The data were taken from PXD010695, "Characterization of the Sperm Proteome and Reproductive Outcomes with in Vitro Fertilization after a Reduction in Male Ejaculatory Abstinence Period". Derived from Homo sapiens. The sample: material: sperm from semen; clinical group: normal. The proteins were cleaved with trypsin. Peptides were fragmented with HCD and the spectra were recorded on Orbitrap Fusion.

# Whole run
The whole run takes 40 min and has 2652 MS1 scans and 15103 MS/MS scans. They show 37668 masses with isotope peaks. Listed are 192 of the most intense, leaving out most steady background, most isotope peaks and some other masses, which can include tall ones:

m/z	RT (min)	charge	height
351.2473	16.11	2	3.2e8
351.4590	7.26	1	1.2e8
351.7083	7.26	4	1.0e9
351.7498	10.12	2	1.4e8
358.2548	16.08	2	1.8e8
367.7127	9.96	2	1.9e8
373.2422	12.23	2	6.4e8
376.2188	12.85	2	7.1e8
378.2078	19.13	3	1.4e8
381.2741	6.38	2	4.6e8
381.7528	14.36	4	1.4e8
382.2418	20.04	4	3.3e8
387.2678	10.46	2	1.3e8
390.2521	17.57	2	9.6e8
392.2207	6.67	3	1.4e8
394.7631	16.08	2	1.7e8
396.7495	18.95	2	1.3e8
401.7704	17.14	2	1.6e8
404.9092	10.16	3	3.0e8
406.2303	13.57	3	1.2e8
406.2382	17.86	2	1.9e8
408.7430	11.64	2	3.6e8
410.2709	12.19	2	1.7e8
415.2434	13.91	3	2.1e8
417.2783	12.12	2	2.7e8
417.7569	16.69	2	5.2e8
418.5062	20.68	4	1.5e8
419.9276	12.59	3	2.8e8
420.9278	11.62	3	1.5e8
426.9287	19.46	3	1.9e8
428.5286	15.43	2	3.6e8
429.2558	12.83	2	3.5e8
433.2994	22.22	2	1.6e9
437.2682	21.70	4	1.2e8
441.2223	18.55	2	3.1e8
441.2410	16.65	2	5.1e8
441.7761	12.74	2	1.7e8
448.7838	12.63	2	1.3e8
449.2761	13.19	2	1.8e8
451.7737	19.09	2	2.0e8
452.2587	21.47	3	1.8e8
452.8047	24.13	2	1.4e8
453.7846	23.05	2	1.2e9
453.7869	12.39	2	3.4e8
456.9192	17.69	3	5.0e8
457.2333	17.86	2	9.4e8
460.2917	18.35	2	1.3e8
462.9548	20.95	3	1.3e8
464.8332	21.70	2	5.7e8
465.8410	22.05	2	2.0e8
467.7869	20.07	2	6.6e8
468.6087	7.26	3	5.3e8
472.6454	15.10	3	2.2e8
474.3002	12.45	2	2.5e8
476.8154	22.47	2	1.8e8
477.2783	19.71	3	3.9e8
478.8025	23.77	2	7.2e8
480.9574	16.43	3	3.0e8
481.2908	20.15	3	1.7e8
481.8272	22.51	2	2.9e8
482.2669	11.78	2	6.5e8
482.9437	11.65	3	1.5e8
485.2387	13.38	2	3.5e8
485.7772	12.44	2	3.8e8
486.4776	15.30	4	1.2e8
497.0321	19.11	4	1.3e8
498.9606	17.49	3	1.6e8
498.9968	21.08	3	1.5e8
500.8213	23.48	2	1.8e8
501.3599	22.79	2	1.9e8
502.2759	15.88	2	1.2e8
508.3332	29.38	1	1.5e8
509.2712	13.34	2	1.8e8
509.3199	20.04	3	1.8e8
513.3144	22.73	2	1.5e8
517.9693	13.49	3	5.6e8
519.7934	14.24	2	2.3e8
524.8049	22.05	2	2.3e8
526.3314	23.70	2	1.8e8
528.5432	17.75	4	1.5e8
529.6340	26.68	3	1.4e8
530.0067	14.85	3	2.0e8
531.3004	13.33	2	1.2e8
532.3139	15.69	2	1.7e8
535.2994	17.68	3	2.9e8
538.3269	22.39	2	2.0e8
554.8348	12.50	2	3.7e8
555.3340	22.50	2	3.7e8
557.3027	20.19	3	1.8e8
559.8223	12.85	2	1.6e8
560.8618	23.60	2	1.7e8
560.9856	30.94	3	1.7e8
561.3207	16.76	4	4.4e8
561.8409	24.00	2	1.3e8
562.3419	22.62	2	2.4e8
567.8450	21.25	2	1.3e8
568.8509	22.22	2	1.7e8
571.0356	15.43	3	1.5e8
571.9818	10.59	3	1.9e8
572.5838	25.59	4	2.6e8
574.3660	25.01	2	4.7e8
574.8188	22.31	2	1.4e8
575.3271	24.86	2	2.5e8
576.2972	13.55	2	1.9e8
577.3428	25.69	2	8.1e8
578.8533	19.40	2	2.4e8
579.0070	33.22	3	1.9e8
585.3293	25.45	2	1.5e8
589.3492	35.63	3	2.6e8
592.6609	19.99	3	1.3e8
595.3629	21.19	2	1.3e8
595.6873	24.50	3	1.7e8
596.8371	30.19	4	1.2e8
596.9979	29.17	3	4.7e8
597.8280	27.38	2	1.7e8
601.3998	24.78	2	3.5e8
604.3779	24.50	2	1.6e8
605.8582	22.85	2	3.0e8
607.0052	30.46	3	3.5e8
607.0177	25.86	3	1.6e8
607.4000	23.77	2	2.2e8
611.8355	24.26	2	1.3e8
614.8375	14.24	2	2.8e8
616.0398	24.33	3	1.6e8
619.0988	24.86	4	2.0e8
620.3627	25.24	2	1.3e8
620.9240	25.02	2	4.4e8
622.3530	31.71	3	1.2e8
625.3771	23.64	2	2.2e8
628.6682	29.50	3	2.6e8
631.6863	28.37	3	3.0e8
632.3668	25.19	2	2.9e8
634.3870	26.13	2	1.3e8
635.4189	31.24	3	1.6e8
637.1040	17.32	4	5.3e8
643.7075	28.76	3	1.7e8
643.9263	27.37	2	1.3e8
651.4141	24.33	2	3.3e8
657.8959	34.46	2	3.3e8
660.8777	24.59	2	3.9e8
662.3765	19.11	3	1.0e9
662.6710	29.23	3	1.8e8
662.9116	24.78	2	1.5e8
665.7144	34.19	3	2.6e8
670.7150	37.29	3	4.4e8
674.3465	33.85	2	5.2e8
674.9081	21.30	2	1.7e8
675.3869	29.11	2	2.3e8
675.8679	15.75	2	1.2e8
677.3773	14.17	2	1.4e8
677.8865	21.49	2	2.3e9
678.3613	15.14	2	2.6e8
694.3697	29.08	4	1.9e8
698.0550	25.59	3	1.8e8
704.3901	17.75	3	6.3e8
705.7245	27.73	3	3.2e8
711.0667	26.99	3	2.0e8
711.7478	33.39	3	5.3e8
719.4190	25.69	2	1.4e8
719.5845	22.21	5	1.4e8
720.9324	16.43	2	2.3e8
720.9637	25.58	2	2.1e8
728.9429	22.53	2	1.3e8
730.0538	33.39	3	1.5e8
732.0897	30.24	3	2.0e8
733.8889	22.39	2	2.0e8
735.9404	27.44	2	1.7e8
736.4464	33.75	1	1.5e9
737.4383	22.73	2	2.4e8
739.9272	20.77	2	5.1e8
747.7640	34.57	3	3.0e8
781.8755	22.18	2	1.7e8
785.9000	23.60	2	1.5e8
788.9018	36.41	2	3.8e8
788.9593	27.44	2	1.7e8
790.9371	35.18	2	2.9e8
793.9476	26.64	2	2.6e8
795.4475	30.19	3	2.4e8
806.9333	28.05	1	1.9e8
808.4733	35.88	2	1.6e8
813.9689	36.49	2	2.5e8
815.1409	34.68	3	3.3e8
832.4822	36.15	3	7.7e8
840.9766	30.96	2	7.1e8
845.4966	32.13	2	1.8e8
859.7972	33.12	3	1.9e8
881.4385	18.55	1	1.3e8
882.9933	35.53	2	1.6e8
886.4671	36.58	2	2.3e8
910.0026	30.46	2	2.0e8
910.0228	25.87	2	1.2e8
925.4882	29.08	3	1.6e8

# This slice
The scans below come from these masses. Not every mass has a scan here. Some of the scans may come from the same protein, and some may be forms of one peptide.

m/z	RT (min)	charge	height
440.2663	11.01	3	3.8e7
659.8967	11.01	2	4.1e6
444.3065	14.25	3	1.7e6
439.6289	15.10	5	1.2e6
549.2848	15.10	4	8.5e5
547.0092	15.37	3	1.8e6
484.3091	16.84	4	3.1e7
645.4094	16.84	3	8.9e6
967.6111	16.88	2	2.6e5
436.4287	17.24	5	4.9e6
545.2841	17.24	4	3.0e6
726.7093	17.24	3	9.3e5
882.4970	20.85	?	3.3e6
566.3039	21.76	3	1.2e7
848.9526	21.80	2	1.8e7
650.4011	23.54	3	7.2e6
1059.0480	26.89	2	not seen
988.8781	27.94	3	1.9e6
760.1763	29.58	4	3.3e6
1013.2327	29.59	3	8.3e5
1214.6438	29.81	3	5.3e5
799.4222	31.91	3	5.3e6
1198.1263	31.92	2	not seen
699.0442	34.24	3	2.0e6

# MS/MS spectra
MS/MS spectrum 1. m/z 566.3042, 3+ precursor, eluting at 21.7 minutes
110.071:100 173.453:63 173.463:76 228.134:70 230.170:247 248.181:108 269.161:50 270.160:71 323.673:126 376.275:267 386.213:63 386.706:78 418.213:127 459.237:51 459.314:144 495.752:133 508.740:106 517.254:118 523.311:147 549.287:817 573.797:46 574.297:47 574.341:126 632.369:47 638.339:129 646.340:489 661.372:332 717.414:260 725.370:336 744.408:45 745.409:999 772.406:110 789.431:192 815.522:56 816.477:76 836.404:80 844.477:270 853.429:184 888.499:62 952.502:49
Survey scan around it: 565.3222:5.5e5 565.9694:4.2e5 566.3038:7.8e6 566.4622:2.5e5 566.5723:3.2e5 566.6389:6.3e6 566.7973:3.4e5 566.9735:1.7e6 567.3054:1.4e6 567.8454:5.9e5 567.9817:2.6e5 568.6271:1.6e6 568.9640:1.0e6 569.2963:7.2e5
Matched peaks: 376.28 is y_1, 523.31 is y_2, 638.34 is y_3, 725.37 is y_4, 853.43 is y_5, 952.50 is y_6, 549.29 is b_3, 646.34 is b_4, 745.41 is b_5, 844.48 is b_6, 459.31 is y_2-CH4SO, 574.34 is y_3-CH4SO, 661.37 is y_4-CH4SO, 789.43 is y_5-CH4SO, 836.40 is y_5-NH3, 418.21 is y_5-H2O^2, 888.50 is y_6-CH4SO, 717.41 is a_5, 816.48 is a_6, 228.13 is internal VQ, 230.17 is tag ion
Matches:
1. [TMT6plex]-FGDPVVQSDM[Oxidation]K[TMT6plex] [very high]
From: Heat shock 70 kDa protein 1A (HSPA1A, P0DMV8)

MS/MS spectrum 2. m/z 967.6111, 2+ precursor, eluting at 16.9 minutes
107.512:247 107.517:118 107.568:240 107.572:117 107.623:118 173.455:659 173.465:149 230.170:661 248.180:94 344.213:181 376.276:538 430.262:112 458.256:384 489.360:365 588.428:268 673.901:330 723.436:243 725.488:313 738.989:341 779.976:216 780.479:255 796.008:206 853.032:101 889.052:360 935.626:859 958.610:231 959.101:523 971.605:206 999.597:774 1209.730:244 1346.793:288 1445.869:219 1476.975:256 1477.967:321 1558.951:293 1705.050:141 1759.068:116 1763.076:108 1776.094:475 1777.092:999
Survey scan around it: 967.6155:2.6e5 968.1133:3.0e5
Matched peaks: 376.28 is y_1, 489.36 is y_2, 588.43 is y_3, 725.49 is y_4, 935.63 is y_6, 1476.98 is y_9, 738.99 is y_9^2, 796.01 is y_10^2, 344.21 is b_1, 458.26 is b_2, 999.60 is b_5, 1209.73 is b_7, 1346.79 is b_8, 673.90 is b_8^2, 1445.87 is b_9, 723.44 is b_9^2, 1558.95 is b_10, 779.98 is b_10^2, 430.26 is a_2, 971.61 is a_5, 958.61 is prec-H2O^2, 959.10 is prec-NH3^2, 230.17 is tag ion, 780.48 is b_10^2+i, 1477.97 is y_9+i
Matches:
1. [TMT6plex]-NNPSK[TMT6plex]PLHVIK[TMT6plex] [very high]
From: WD repeat-containing protein 1 (WDR1, O75083)

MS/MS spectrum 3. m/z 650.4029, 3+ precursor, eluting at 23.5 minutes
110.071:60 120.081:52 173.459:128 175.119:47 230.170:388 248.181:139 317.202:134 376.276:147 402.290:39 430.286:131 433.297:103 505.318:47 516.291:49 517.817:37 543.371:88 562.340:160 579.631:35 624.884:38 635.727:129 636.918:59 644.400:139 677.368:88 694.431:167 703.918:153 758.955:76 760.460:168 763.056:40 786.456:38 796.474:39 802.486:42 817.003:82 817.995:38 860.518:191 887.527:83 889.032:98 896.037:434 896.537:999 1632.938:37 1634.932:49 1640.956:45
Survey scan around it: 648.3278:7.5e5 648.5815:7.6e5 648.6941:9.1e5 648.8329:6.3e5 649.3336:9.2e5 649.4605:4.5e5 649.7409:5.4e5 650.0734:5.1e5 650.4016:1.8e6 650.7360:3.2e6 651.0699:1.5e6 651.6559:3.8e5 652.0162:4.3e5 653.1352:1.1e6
Matched peaks: 376.28 is y_1, 433.30 is y_2, 562.34 is y_3, 677.37 is y_4, 517.82 is y_5^2, 624.88 is y_7^2, 703.92 is y_9^2, 760.46 is y_10^2, 817.00 is y_11^2, 317.20 is b_1, 430.29 is b_2, 543.37 is b_3, 802.49 is b_6, 636.92 is b_8^2, 694.43 is b_9^2, 758.96 is b_10^2, 402.29 is a_2, 644.40 is prec-H2O^3, 230.17 is tag ion
Matches:
1. [TMT6plex]-SILGTTLK[TMT6plex]DEGK[TMT6plex] [very high]
From: WD repeat-containing protein 1 (WDR1, O75083)

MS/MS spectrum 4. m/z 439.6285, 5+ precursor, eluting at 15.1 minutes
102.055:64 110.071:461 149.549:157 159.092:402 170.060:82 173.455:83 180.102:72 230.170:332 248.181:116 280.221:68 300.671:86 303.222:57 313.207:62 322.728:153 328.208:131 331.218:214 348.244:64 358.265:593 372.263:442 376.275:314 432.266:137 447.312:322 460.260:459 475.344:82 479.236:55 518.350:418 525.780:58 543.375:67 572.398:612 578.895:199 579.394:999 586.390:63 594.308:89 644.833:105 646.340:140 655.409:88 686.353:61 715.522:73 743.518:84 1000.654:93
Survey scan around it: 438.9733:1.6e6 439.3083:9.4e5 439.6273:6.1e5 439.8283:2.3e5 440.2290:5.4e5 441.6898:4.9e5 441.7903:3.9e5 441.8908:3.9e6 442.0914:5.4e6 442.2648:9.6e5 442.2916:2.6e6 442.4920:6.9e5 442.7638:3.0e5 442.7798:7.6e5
Matched peaks: 376.28 is y_1, 447.31 is y_2, 518.35 is y_3, 655.41 is y_4, 328.21 is y_4^2, 525.78 is y_7^2, 594.31 is y_8^2, 644.83 is y_9^2, 479.24 is y_10^3, 331.22 is b_1, 460.26 is b_2, 646.34 is b_3, 358.27 is y_1-H2O, 303.22 is a_1, 432.27 is a_2, 102.06 is Imm-E, 110.07 is Imm-H, 159.09 is Imm-W, 230.17 is tag ion
Matches:
1. [TMT6plex]-TEWIM[Oxidation]THEEHHAAK[TMT6plex] [very high]
From: Isoform 3 of ATP-dependent 6-phosphofructokinase, muscle type (PFKM, P08237-3)

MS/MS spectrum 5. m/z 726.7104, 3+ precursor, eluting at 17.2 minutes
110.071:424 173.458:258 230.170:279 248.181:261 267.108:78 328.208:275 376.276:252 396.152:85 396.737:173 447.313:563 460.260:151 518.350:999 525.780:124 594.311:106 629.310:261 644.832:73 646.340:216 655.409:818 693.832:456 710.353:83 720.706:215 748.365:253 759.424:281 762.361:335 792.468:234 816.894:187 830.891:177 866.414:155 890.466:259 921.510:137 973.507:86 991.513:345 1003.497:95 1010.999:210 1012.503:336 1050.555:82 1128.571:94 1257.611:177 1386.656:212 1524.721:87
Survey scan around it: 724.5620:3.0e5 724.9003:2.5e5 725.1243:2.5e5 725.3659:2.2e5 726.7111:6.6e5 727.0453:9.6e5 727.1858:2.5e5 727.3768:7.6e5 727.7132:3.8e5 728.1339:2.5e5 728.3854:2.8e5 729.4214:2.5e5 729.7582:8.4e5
Against scan 4, this peptide measures about 16.00 Da lighter. The peaks in common include scan 4's y_1, y_2, y_3, y_4, y_4^2, y_7^2, y_8^2 and y_9^2.
Matched peaks: 376.28 is y_1, 447.31 is y_2, 518.35 is y_3, 655.41 is y_4, 328.21 is y_4^2, 792.47 is y_5, 396.74 is y_5^2, 921.51 is y_6, 1050.56 is y_7, 525.78 is y_7^2, 594.31 is y_8^2, 644.83 is y_9^2, 710.35 is y_10^2, 460.26 is b_2, 646.34 is b_3, 759.42 is b_4, 890.47 is b_5, 991.51 is b_6, 1128.57 is b_7, 1257.61 is b_8, 629.31 is b_8^2, 1386.66 is b_9, 693.83 is b_9^2, 762.36 is b_10^2, 830.89 is b_11^2, 866.41 is b_12^2, 973.51 is b_6-H2O, 720.71 is prec-H2O^3, 267.11 is internal HE, 396.15 is internal HEE, 110.07 is Imm-H, 230.17 is tag ion
Matches:
1. [TMT6plex]-TEWIMTHEEHHAAK[TMT6plex] [very high]
From: Isoform 3 of ATP-dependent 6-phosphofructokinase, muscle type (PFKM, P08237-3)

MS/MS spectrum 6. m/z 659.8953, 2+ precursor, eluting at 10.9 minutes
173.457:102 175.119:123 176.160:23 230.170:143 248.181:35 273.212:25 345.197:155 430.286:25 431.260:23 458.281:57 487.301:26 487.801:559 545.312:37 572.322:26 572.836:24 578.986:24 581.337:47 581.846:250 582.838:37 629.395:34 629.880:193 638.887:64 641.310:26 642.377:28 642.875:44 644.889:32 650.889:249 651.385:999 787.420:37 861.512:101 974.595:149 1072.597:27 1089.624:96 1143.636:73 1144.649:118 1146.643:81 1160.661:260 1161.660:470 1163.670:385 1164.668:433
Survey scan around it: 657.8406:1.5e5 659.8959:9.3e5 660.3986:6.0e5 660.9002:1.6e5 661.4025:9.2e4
Matched peaks: 175.12 is y_1, 861.51 is y_5, 431.26 is y_5^2, 974.60 is y_6, 487.80 is y_6^2, 345.20 is b_1, 458.28 is b_2, 545.31 is b_3, 787.42 is b_5, 572.84 is b_6^2, 629.40 is y_3-NH3, 430.29 is a_2, 650.89 is prec-H2O^2, 651.39 is prec-NH3^2, 230.17 is tag ion
Matches:
1. [TMT6plex]-DISQNK[TMT6plex]R [very high]
From: Heat shock 70 kDa protein 1A (HSPA1A, P0DMV8) (or a close relative)

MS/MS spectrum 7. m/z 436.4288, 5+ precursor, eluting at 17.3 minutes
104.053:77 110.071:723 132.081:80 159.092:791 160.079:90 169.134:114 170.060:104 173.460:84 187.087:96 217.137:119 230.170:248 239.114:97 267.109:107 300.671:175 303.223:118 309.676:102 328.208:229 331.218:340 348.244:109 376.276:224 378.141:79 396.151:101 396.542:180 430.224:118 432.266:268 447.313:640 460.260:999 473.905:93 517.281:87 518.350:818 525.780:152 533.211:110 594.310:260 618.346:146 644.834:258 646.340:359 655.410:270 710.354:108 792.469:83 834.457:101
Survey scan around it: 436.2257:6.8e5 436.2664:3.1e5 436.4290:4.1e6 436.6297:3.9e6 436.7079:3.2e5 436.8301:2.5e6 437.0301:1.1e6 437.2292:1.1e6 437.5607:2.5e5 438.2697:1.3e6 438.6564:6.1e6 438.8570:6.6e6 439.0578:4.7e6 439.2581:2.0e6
Same neutral mass as scan 5, at another charge and at about the same time. Shared peaks include scan 5's y_3, y_4, y_4^2, y_5, y_7^2, y_8^2, y_9^2 and y_10^2.
Matched peaks: 376.28 is y_1, 447.31 is y_2, 518.35 is y_3, 655.41 is y_4, 328.21 is y_4^2, 792.47 is y_5, 525.78 is y_7^2, 594.31 is y_8^2, 396.54 is y_8^3, 644.83 is y_9^2, 430.22 is y_9^3, 710.35 is y_10^2, 473.91 is y_10^3, 331.22 is b_1, 460.26 is b_2, 646.34 is b_3, 303.22 is a_1, 432.27 is a_2, 618.35 is a_3, 239.11 is internal TH, 267.11 is internal HE, 378.14 is internal HEE-H2O, 396.15 is internal HEE, 533.21 is internal HEEH, 104.05 is Imm-M, 110.07 is Imm-H, 159.09 is Imm-W, 230.17 is tag ion
Matches:
1. [TMT6plex]-TEWIMTHEEHHAAK[TMT6plex] [very high]
From: Isoform 3 of ATP-dependent 6-phosphofructokinase, muscle type (PFKM, P08237-3)

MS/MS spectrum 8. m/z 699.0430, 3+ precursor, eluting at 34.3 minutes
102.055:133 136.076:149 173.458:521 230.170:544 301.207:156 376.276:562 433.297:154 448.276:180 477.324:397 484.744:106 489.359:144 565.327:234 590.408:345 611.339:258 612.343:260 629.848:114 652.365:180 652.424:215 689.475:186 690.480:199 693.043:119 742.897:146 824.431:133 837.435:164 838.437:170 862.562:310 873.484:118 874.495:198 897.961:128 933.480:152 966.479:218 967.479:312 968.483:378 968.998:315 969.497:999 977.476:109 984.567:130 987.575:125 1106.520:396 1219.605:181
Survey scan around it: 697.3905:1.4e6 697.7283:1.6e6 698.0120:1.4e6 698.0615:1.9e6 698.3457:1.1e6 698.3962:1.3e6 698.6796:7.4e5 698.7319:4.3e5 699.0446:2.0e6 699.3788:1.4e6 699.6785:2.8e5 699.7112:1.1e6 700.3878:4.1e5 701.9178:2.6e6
Matched peaks: nothing assigned
Matches: not identified

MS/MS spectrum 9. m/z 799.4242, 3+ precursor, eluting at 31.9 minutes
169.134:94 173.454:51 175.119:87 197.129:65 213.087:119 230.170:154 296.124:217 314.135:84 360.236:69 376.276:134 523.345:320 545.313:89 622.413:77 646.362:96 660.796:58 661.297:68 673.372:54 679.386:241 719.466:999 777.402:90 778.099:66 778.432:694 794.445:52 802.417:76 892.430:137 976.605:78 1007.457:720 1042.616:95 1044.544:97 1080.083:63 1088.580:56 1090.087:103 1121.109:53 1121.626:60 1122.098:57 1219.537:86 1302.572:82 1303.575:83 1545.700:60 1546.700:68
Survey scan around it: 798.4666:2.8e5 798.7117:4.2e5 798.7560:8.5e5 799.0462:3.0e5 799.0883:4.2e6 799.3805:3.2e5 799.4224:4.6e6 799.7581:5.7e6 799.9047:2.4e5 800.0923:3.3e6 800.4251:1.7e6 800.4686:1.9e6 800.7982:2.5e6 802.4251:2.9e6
Matched peaks: 376.28 is y_1, 523.35 is y_2, 622.41 is y_3, 719.47 is y_4, 360.24 is y_4^2, 976.61 is y_7, 545.31 is b_3, 646.36 is b_4, 777.40 is b_5, 892.43 is b_6, 1007.46 is b_7, 1219.54 is b_9, 1302.57 is b_10-H2O, 1545.70 is b_13-H2O, 169.13 is internal PV-CO, 197.13 is internal PV, 213.09 is internal DP, 296.12 is internal PDT-H2O, 314.14 is internal PDT, 230.17 is tag ion, 1303.58 is b_10-H2O+i, 1546.70 is b_13-H2O+i
Matches:
1. [TMT6plex]-SLDTMDDPDTVGSIPVFK[TMT6plex] picked at isotope +1 [very high]
From: Isoform 3 of ATP-dependent 6-phosphofructokinase, muscle type (PFKM, P08237-3)

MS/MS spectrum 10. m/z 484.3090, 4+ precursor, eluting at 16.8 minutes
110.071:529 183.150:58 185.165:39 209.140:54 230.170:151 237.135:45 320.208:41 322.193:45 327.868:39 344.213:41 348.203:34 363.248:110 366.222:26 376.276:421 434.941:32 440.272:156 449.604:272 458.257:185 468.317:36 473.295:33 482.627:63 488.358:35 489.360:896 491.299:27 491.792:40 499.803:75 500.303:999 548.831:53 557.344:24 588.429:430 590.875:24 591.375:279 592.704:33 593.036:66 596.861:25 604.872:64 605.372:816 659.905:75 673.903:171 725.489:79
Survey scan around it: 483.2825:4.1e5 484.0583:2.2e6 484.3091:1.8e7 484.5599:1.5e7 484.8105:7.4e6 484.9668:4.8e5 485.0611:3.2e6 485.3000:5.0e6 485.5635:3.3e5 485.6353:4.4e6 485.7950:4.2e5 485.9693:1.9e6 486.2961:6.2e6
The same neutral mass as scan 2, at another charge and at about the same time. Recurring here: scan 2's b_1, b_2, b_8^2, y_1, y_2, y_3 and y_4.
Matched peaks: 376.28 is y_1, 489.36 is y_2, 588.43 is y_3, 725.49 is y_4, 363.25 is y_4^2, 468.32 is y_6^2, 344.21 is b_1, 458.26 is b_2, 500.30 is b_5^2, 548.83 is b_6^2, 605.37 is b_7^2, 673.90 is b_8^2, 449.60 is b_8^3, 482.63 is b_9^3, 491.30 is b_5-H2O^2, 491.79 is b_5-NH3^2, 596.86 is b_7-NH3^2, 209.14 is internal HV-CO, 237.14 is internal HV, 348.20 is internal PLH, 110.07 is Imm-H, 230.17 is tag ion
Matches:
1. [TMT6plex]-NNPSK[TMT6plex]PLHVIK[TMT6plex] [very high]
From: WD repeat-containing protein 1 (WDR1, O75083)

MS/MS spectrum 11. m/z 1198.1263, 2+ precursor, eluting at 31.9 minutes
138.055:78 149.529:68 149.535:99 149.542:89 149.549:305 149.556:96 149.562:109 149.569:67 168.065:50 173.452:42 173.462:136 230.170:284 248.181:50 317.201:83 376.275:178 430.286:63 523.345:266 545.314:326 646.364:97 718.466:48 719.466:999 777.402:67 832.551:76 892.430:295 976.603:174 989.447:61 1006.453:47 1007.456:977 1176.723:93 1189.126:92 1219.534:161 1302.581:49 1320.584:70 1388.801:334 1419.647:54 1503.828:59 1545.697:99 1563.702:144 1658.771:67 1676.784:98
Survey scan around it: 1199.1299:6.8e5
Matched peaks: 376.28 is y_1, 523.35 is y_2, 719.47 is y_4, 832.55 is y_5, 976.60 is y_7, 1176.72 is y_9, 1388.80 is y_11, 1503.83 is y_12, 317.20 is b_1, 430.29 is b_2, 545.31 is b_3, 646.36 is b_4, 777.40 is b_5, 892.43 is b_6, 1007.46 is b_7, 1219.53 is b_9, 1320.58 is b_10, 1419.65 is b_11, 1563.70 is b_13, 1676.78 is b_14, 989.45 is b_7-H2O, 1302.58 is b_10-H2O, 1545.70 is b_13-H2O, 1658.77 is b_14-H2O, 1189.13 is prec-H2O^2, 230.17 is tag ion
Matches:
1. [TMT6plex]-SLDTMDDPDTVGSIPVFK[TMT6plex] [very high]
From: Isoform 3 of ATP-dependent 6-phosphofructokinase, muscle type (PFKM, P08237-3)

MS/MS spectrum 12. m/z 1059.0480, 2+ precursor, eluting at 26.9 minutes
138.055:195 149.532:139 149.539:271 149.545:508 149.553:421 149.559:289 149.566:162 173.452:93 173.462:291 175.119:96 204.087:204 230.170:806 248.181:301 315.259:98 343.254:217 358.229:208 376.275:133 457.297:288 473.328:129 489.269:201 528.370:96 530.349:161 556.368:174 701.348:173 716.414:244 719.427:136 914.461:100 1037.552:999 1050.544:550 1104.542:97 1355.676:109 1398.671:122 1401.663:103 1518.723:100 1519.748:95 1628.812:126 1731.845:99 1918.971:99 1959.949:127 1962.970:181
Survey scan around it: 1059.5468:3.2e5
Matched peaks: 376.28 is y_1, 473.33 is y_2, 530.35 is y_3, 716.41 is y_5, 1104.54 is y_8, 1628.81 is y_13, 358.23 is b_1, 489.27 is b_2, 701.35 is b_4, 914.46 is b_6, 1401.66 is b_10, 230.17 is tag ion
Matches:
1. [TMT6plex]-QMPDVNVSWDGEGPK[TMT6plex] [high]
From: Pyruvate dehydrogenase protein X component, mitochondrial (PDHX, O00330)

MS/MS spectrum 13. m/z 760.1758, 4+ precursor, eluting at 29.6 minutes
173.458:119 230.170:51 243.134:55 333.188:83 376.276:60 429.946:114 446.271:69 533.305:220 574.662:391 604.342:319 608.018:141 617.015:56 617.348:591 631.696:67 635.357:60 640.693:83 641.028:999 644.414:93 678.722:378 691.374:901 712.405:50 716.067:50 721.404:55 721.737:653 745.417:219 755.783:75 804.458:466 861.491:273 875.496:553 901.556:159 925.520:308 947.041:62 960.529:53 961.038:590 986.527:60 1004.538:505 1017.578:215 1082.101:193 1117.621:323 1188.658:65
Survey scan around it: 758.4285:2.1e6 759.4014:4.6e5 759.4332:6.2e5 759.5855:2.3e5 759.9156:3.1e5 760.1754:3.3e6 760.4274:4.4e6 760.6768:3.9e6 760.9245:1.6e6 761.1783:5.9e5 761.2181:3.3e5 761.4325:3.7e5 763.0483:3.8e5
Matched peaks: 333.19 is y_3, 446.27 is y_4, 533.31 is y_5, 604.34 is y_6, 691.37 is y_7, 804.46 is y_8, 875.50 is y_9, 1004.54 is y_10, 1117.62 is y_11, 1188.66 is y_12, 644.41 is b_5^2, 429.95 is b_5^3, 861.49 is b_9^2, 574.66 is b_9^3, 925.52 is b_10^2, 617.35 is b_10^3, 961.04 is b_11^2, 641.03 is b_11^3, 1017.58 is b_12^2, 678.72 is b_12^3, 1082.10 is b_13^2, 721.74 is b_13^3, 745.42 is b_14^3, 986.53 is y_10-H2O, 243.13 is internal LE, 230.17 is tag ion
Matches:
1. [TMT6plex]-K[TMT6plex]VEK[TMT6plex]DTMSDQALEALSASLGTR [very high]
From: Calpastatin (CAST, P20810)

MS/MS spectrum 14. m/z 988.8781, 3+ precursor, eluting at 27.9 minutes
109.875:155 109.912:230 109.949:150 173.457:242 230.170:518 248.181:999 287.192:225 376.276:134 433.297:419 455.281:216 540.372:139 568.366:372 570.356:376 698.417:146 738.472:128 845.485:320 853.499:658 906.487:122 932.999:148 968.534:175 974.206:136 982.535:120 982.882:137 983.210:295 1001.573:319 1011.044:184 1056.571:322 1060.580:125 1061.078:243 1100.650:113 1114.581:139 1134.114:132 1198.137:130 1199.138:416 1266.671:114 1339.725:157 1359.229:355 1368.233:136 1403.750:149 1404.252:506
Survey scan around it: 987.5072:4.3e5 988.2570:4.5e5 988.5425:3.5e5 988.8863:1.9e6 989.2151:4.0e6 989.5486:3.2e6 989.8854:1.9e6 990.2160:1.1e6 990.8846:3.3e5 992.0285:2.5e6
Matched peaks: 376.28 is y_1, 433.30 is y_2, 570.36 is y_3, 698.42 is y_4, 845.49 is y_5, 1001.57 is y_7, 1100.65 is y_8, 933.00 is b_16^2, 982.54 is b_17^2, 1011.04 is b_18^2, 1060.58 is b_19^2, 1134.11 is b_20^2, 1198.14 is b_21^2, 1266.67 is b_22^2, 982.88 is prec-H2O^3, 983.21 is prec-NH3^3, 230.17 is tag ion, 1061.08 is b_19^2+i
Matches:
1. [Acetyl]-AK[TMT6plex]AAAIGIDLGTTYSC[Carbamidomethyl]VGVFQHGK[TMT6plex] [high]
From: Heat shock 70 kDa protein 1A (HSPA1A, P0DMV8)

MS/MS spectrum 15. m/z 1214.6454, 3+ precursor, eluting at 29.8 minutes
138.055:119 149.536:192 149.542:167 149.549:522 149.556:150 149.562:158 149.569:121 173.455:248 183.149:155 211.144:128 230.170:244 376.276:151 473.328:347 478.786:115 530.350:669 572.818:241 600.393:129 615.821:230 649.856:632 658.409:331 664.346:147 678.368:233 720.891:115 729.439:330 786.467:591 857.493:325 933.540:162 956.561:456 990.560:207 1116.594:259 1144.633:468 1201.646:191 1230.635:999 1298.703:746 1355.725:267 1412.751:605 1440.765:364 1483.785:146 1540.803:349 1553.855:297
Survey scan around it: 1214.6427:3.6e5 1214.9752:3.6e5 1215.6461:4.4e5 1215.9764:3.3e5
Matched peaks: 376.28 is y_1, 473.33 is y_2, 530.35 is y_3, 658.41 is y_4, 786.47 is y_6, 933.54 is y_7, 990.56 is y_8, 1144.63 is y_10, 572.82 is y_10^2, 1201.65 is y_11, 1298.70 is y_12, 649.86 is y_12^2, 1355.73 is y_13, 678.37 is y_13^2, 1412.75 is y_14, 1483.79 is y_15, 1540.80 is y_16, 600.39 is b_3, 729.44 is b_4, 857.49 is b_5, 956.56 is b_6, 478.79 is b_6^2, 1116.59 is b_7, 1230.64 is b_8, 615.82 is b_8^2, 664.35 is b_9^2, 1440.77 is b_10, 720.89 is b_10^2, 1553.86 is b_11, 183.15 is internal PI-CO, 211.14 is internal PI, 230.17 is tag ion
Matches:
1. K[TMT6plex]ELEQVC[Carbamidomethyl]NPIISGLYQGAGGPGPGGFGAQGPK[TMT6plex] [very high]
From: Heat shock 70 kDa protein 1A (HSPA1A, P0DMV8)

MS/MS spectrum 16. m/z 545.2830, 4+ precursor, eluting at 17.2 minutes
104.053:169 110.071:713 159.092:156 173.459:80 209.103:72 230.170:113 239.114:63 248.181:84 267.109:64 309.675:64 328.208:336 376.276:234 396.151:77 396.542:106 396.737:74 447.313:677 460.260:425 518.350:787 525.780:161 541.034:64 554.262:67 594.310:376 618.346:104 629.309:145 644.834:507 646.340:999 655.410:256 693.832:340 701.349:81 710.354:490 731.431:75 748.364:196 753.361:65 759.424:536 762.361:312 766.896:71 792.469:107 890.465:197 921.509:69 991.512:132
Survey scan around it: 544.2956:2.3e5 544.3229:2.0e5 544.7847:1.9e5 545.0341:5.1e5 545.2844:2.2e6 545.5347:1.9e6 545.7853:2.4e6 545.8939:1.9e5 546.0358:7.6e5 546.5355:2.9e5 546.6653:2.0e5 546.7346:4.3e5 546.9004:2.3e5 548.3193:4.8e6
The same neutral mass as scan 7, at another charge and at about the same time. Recurring here: scan 7's y_4, y_4^2, y_5, y_7^2, y_8^2, y_8^3, y_9^2 and y_10^2.
Matched peaks: 376.28 is y_1, 447.31 is y_2, 518.35 is y_3, 655.41 is y_4, 328.21 is y_4^2, 792.47 is y_5, 396.74 is y_5^2, 921.51 is y_6, 525.78 is y_7^2, 594.31 is y_8^2, 396.54 is y_8^3, 644.83 is y_9^2, 710.35 is y_10^2, 766.90 is y_11^2, 460.26 is b_2, 646.34 is b_3, 759.42 is b_4, 890.47 is b_5, 991.51 is b_6, 629.31 is b_8^2, 693.83 is b_9^2, 762.36 is b_10^2, 554.26 is b_11^3, 701.35 is y_10-H2O^2, 753.36 is b_10-H2O^2, 618.35 is a_3, 731.43 is a_4, 209.10 is internal HA, 239.11 is internal TH, 267.11 is internal HE, 396.15 is internal HEE, 104.05 is Imm-M, 110.07 is Imm-H, 159.09 is Imm-W, 230.17 is tag ion
Matches:
1. [TMT6plex]-TEWIMTHEEHHAAK[TMT6plex] [very high]
From: Isoform 3 of ATP-dependent 6-phosphofructokinase, muscle type (PFKM, P08237-3)

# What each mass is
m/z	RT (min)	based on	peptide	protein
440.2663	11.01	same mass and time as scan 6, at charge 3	[TMT6plex]-DISQNK[TMT6plex]R	HSPA1A (or a close relative)
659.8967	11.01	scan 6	[TMT6plex]-DISQNK[TMT6plex]R	HSPA1A (or a close relative)
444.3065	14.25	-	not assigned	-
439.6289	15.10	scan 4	[TMT6plex]-TEWIM[Oxidation]THEEHHAAK[TMT6plex]	PFKM
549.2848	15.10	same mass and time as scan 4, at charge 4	[TMT6plex]-TEWIM[Oxidation]THEEHHAAK[TMT6plex]	PFKM
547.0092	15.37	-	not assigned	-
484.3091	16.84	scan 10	[TMT6plex]-NNPSK[TMT6plex]PLHVIK[TMT6plex]	WDR1
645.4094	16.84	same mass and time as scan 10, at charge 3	[TMT6plex]-NNPSK[TMT6plex]PLHVIK[TMT6plex]	WDR1
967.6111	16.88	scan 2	[TMT6plex]-NNPSK[TMT6plex]PLHVIK[TMT6plex]	WDR1
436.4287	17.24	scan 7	[TMT6plex]-TEWIMTHEEHHAAK[TMT6plex]	PFKM
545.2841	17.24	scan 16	[TMT6plex]-TEWIMTHEEHHAAK[TMT6plex]	PFKM
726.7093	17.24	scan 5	[TMT6plex]-TEWIMTHEEHHAAK[TMT6plex]	PFKM
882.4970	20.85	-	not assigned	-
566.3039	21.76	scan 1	[TMT6plex]-FGDPVVQSDM[Oxidation]K[TMT6plex]	HSPA1A
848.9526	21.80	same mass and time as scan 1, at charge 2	[TMT6plex]-FGDPVVQSDM[Oxidation]K[TMT6plex]	HSPA1A
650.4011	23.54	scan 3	[TMT6plex]-SILGTTLK[TMT6plex]DEGK[TMT6plex]	WDR1
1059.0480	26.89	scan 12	[TMT6plex]-QMPDVNVSWDGEGPK[TMT6plex]	PDHX
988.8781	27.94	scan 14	[Acetyl]-AK[TMT6plex]AAAIGIDLGTTYSC[Carbamidomethyl]VGVFQHGK[TMT6plex]	HSPA1A
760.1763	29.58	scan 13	[TMT6plex]-K[TMT6plex]VEK[TMT6plex]DTMSDQALEALSASLGTR	CAST
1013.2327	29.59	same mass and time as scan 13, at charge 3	[TMT6plex]-K[TMT6plex]VEK[TMT6plex]DTMSDQALEALSASLGTR	CAST
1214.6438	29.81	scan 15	K[TMT6plex]ELEQVC[Carbamidomethyl]NPIISGLYQGAGGPGPGGFGAQGPK[TMT6plex]	HSPA1A
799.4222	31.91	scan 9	[TMT6plex]-SLDTMDDPDTVGSIPVFK[TMT6plex] picked at isotope +1	PFKM
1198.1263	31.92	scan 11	[TMT6plex]-SLDTMDDPDTVGSIPVFK[TMT6plex]	PFKM
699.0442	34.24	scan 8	not assigned	-

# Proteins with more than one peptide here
- Scans 1, 6, 14 and 15: 4 peptides of Heat shock 70 kDa protein 1A (HSPA1A, P0DMV8). These scans cover residues 2-25, 78-88, 252-258 and 597-628 of its 641 residues. 1 of the peptides could also come from a close relative.
- Scans 2, 3 and 10: 2 peptides of WD repeat-containing protein 1 (WDR1, O75083). These scans cover residues 307-317 and 473-484 of its 606 residues.
- Scans 4, 5, 7, 9, 11 and 16: 2 peptides of Isoform 3 of ATP-dependent 6-phosphofructokinase, muscle type (PFKM, P08237-3). These scans cover residues 50-81 of its 851 residues.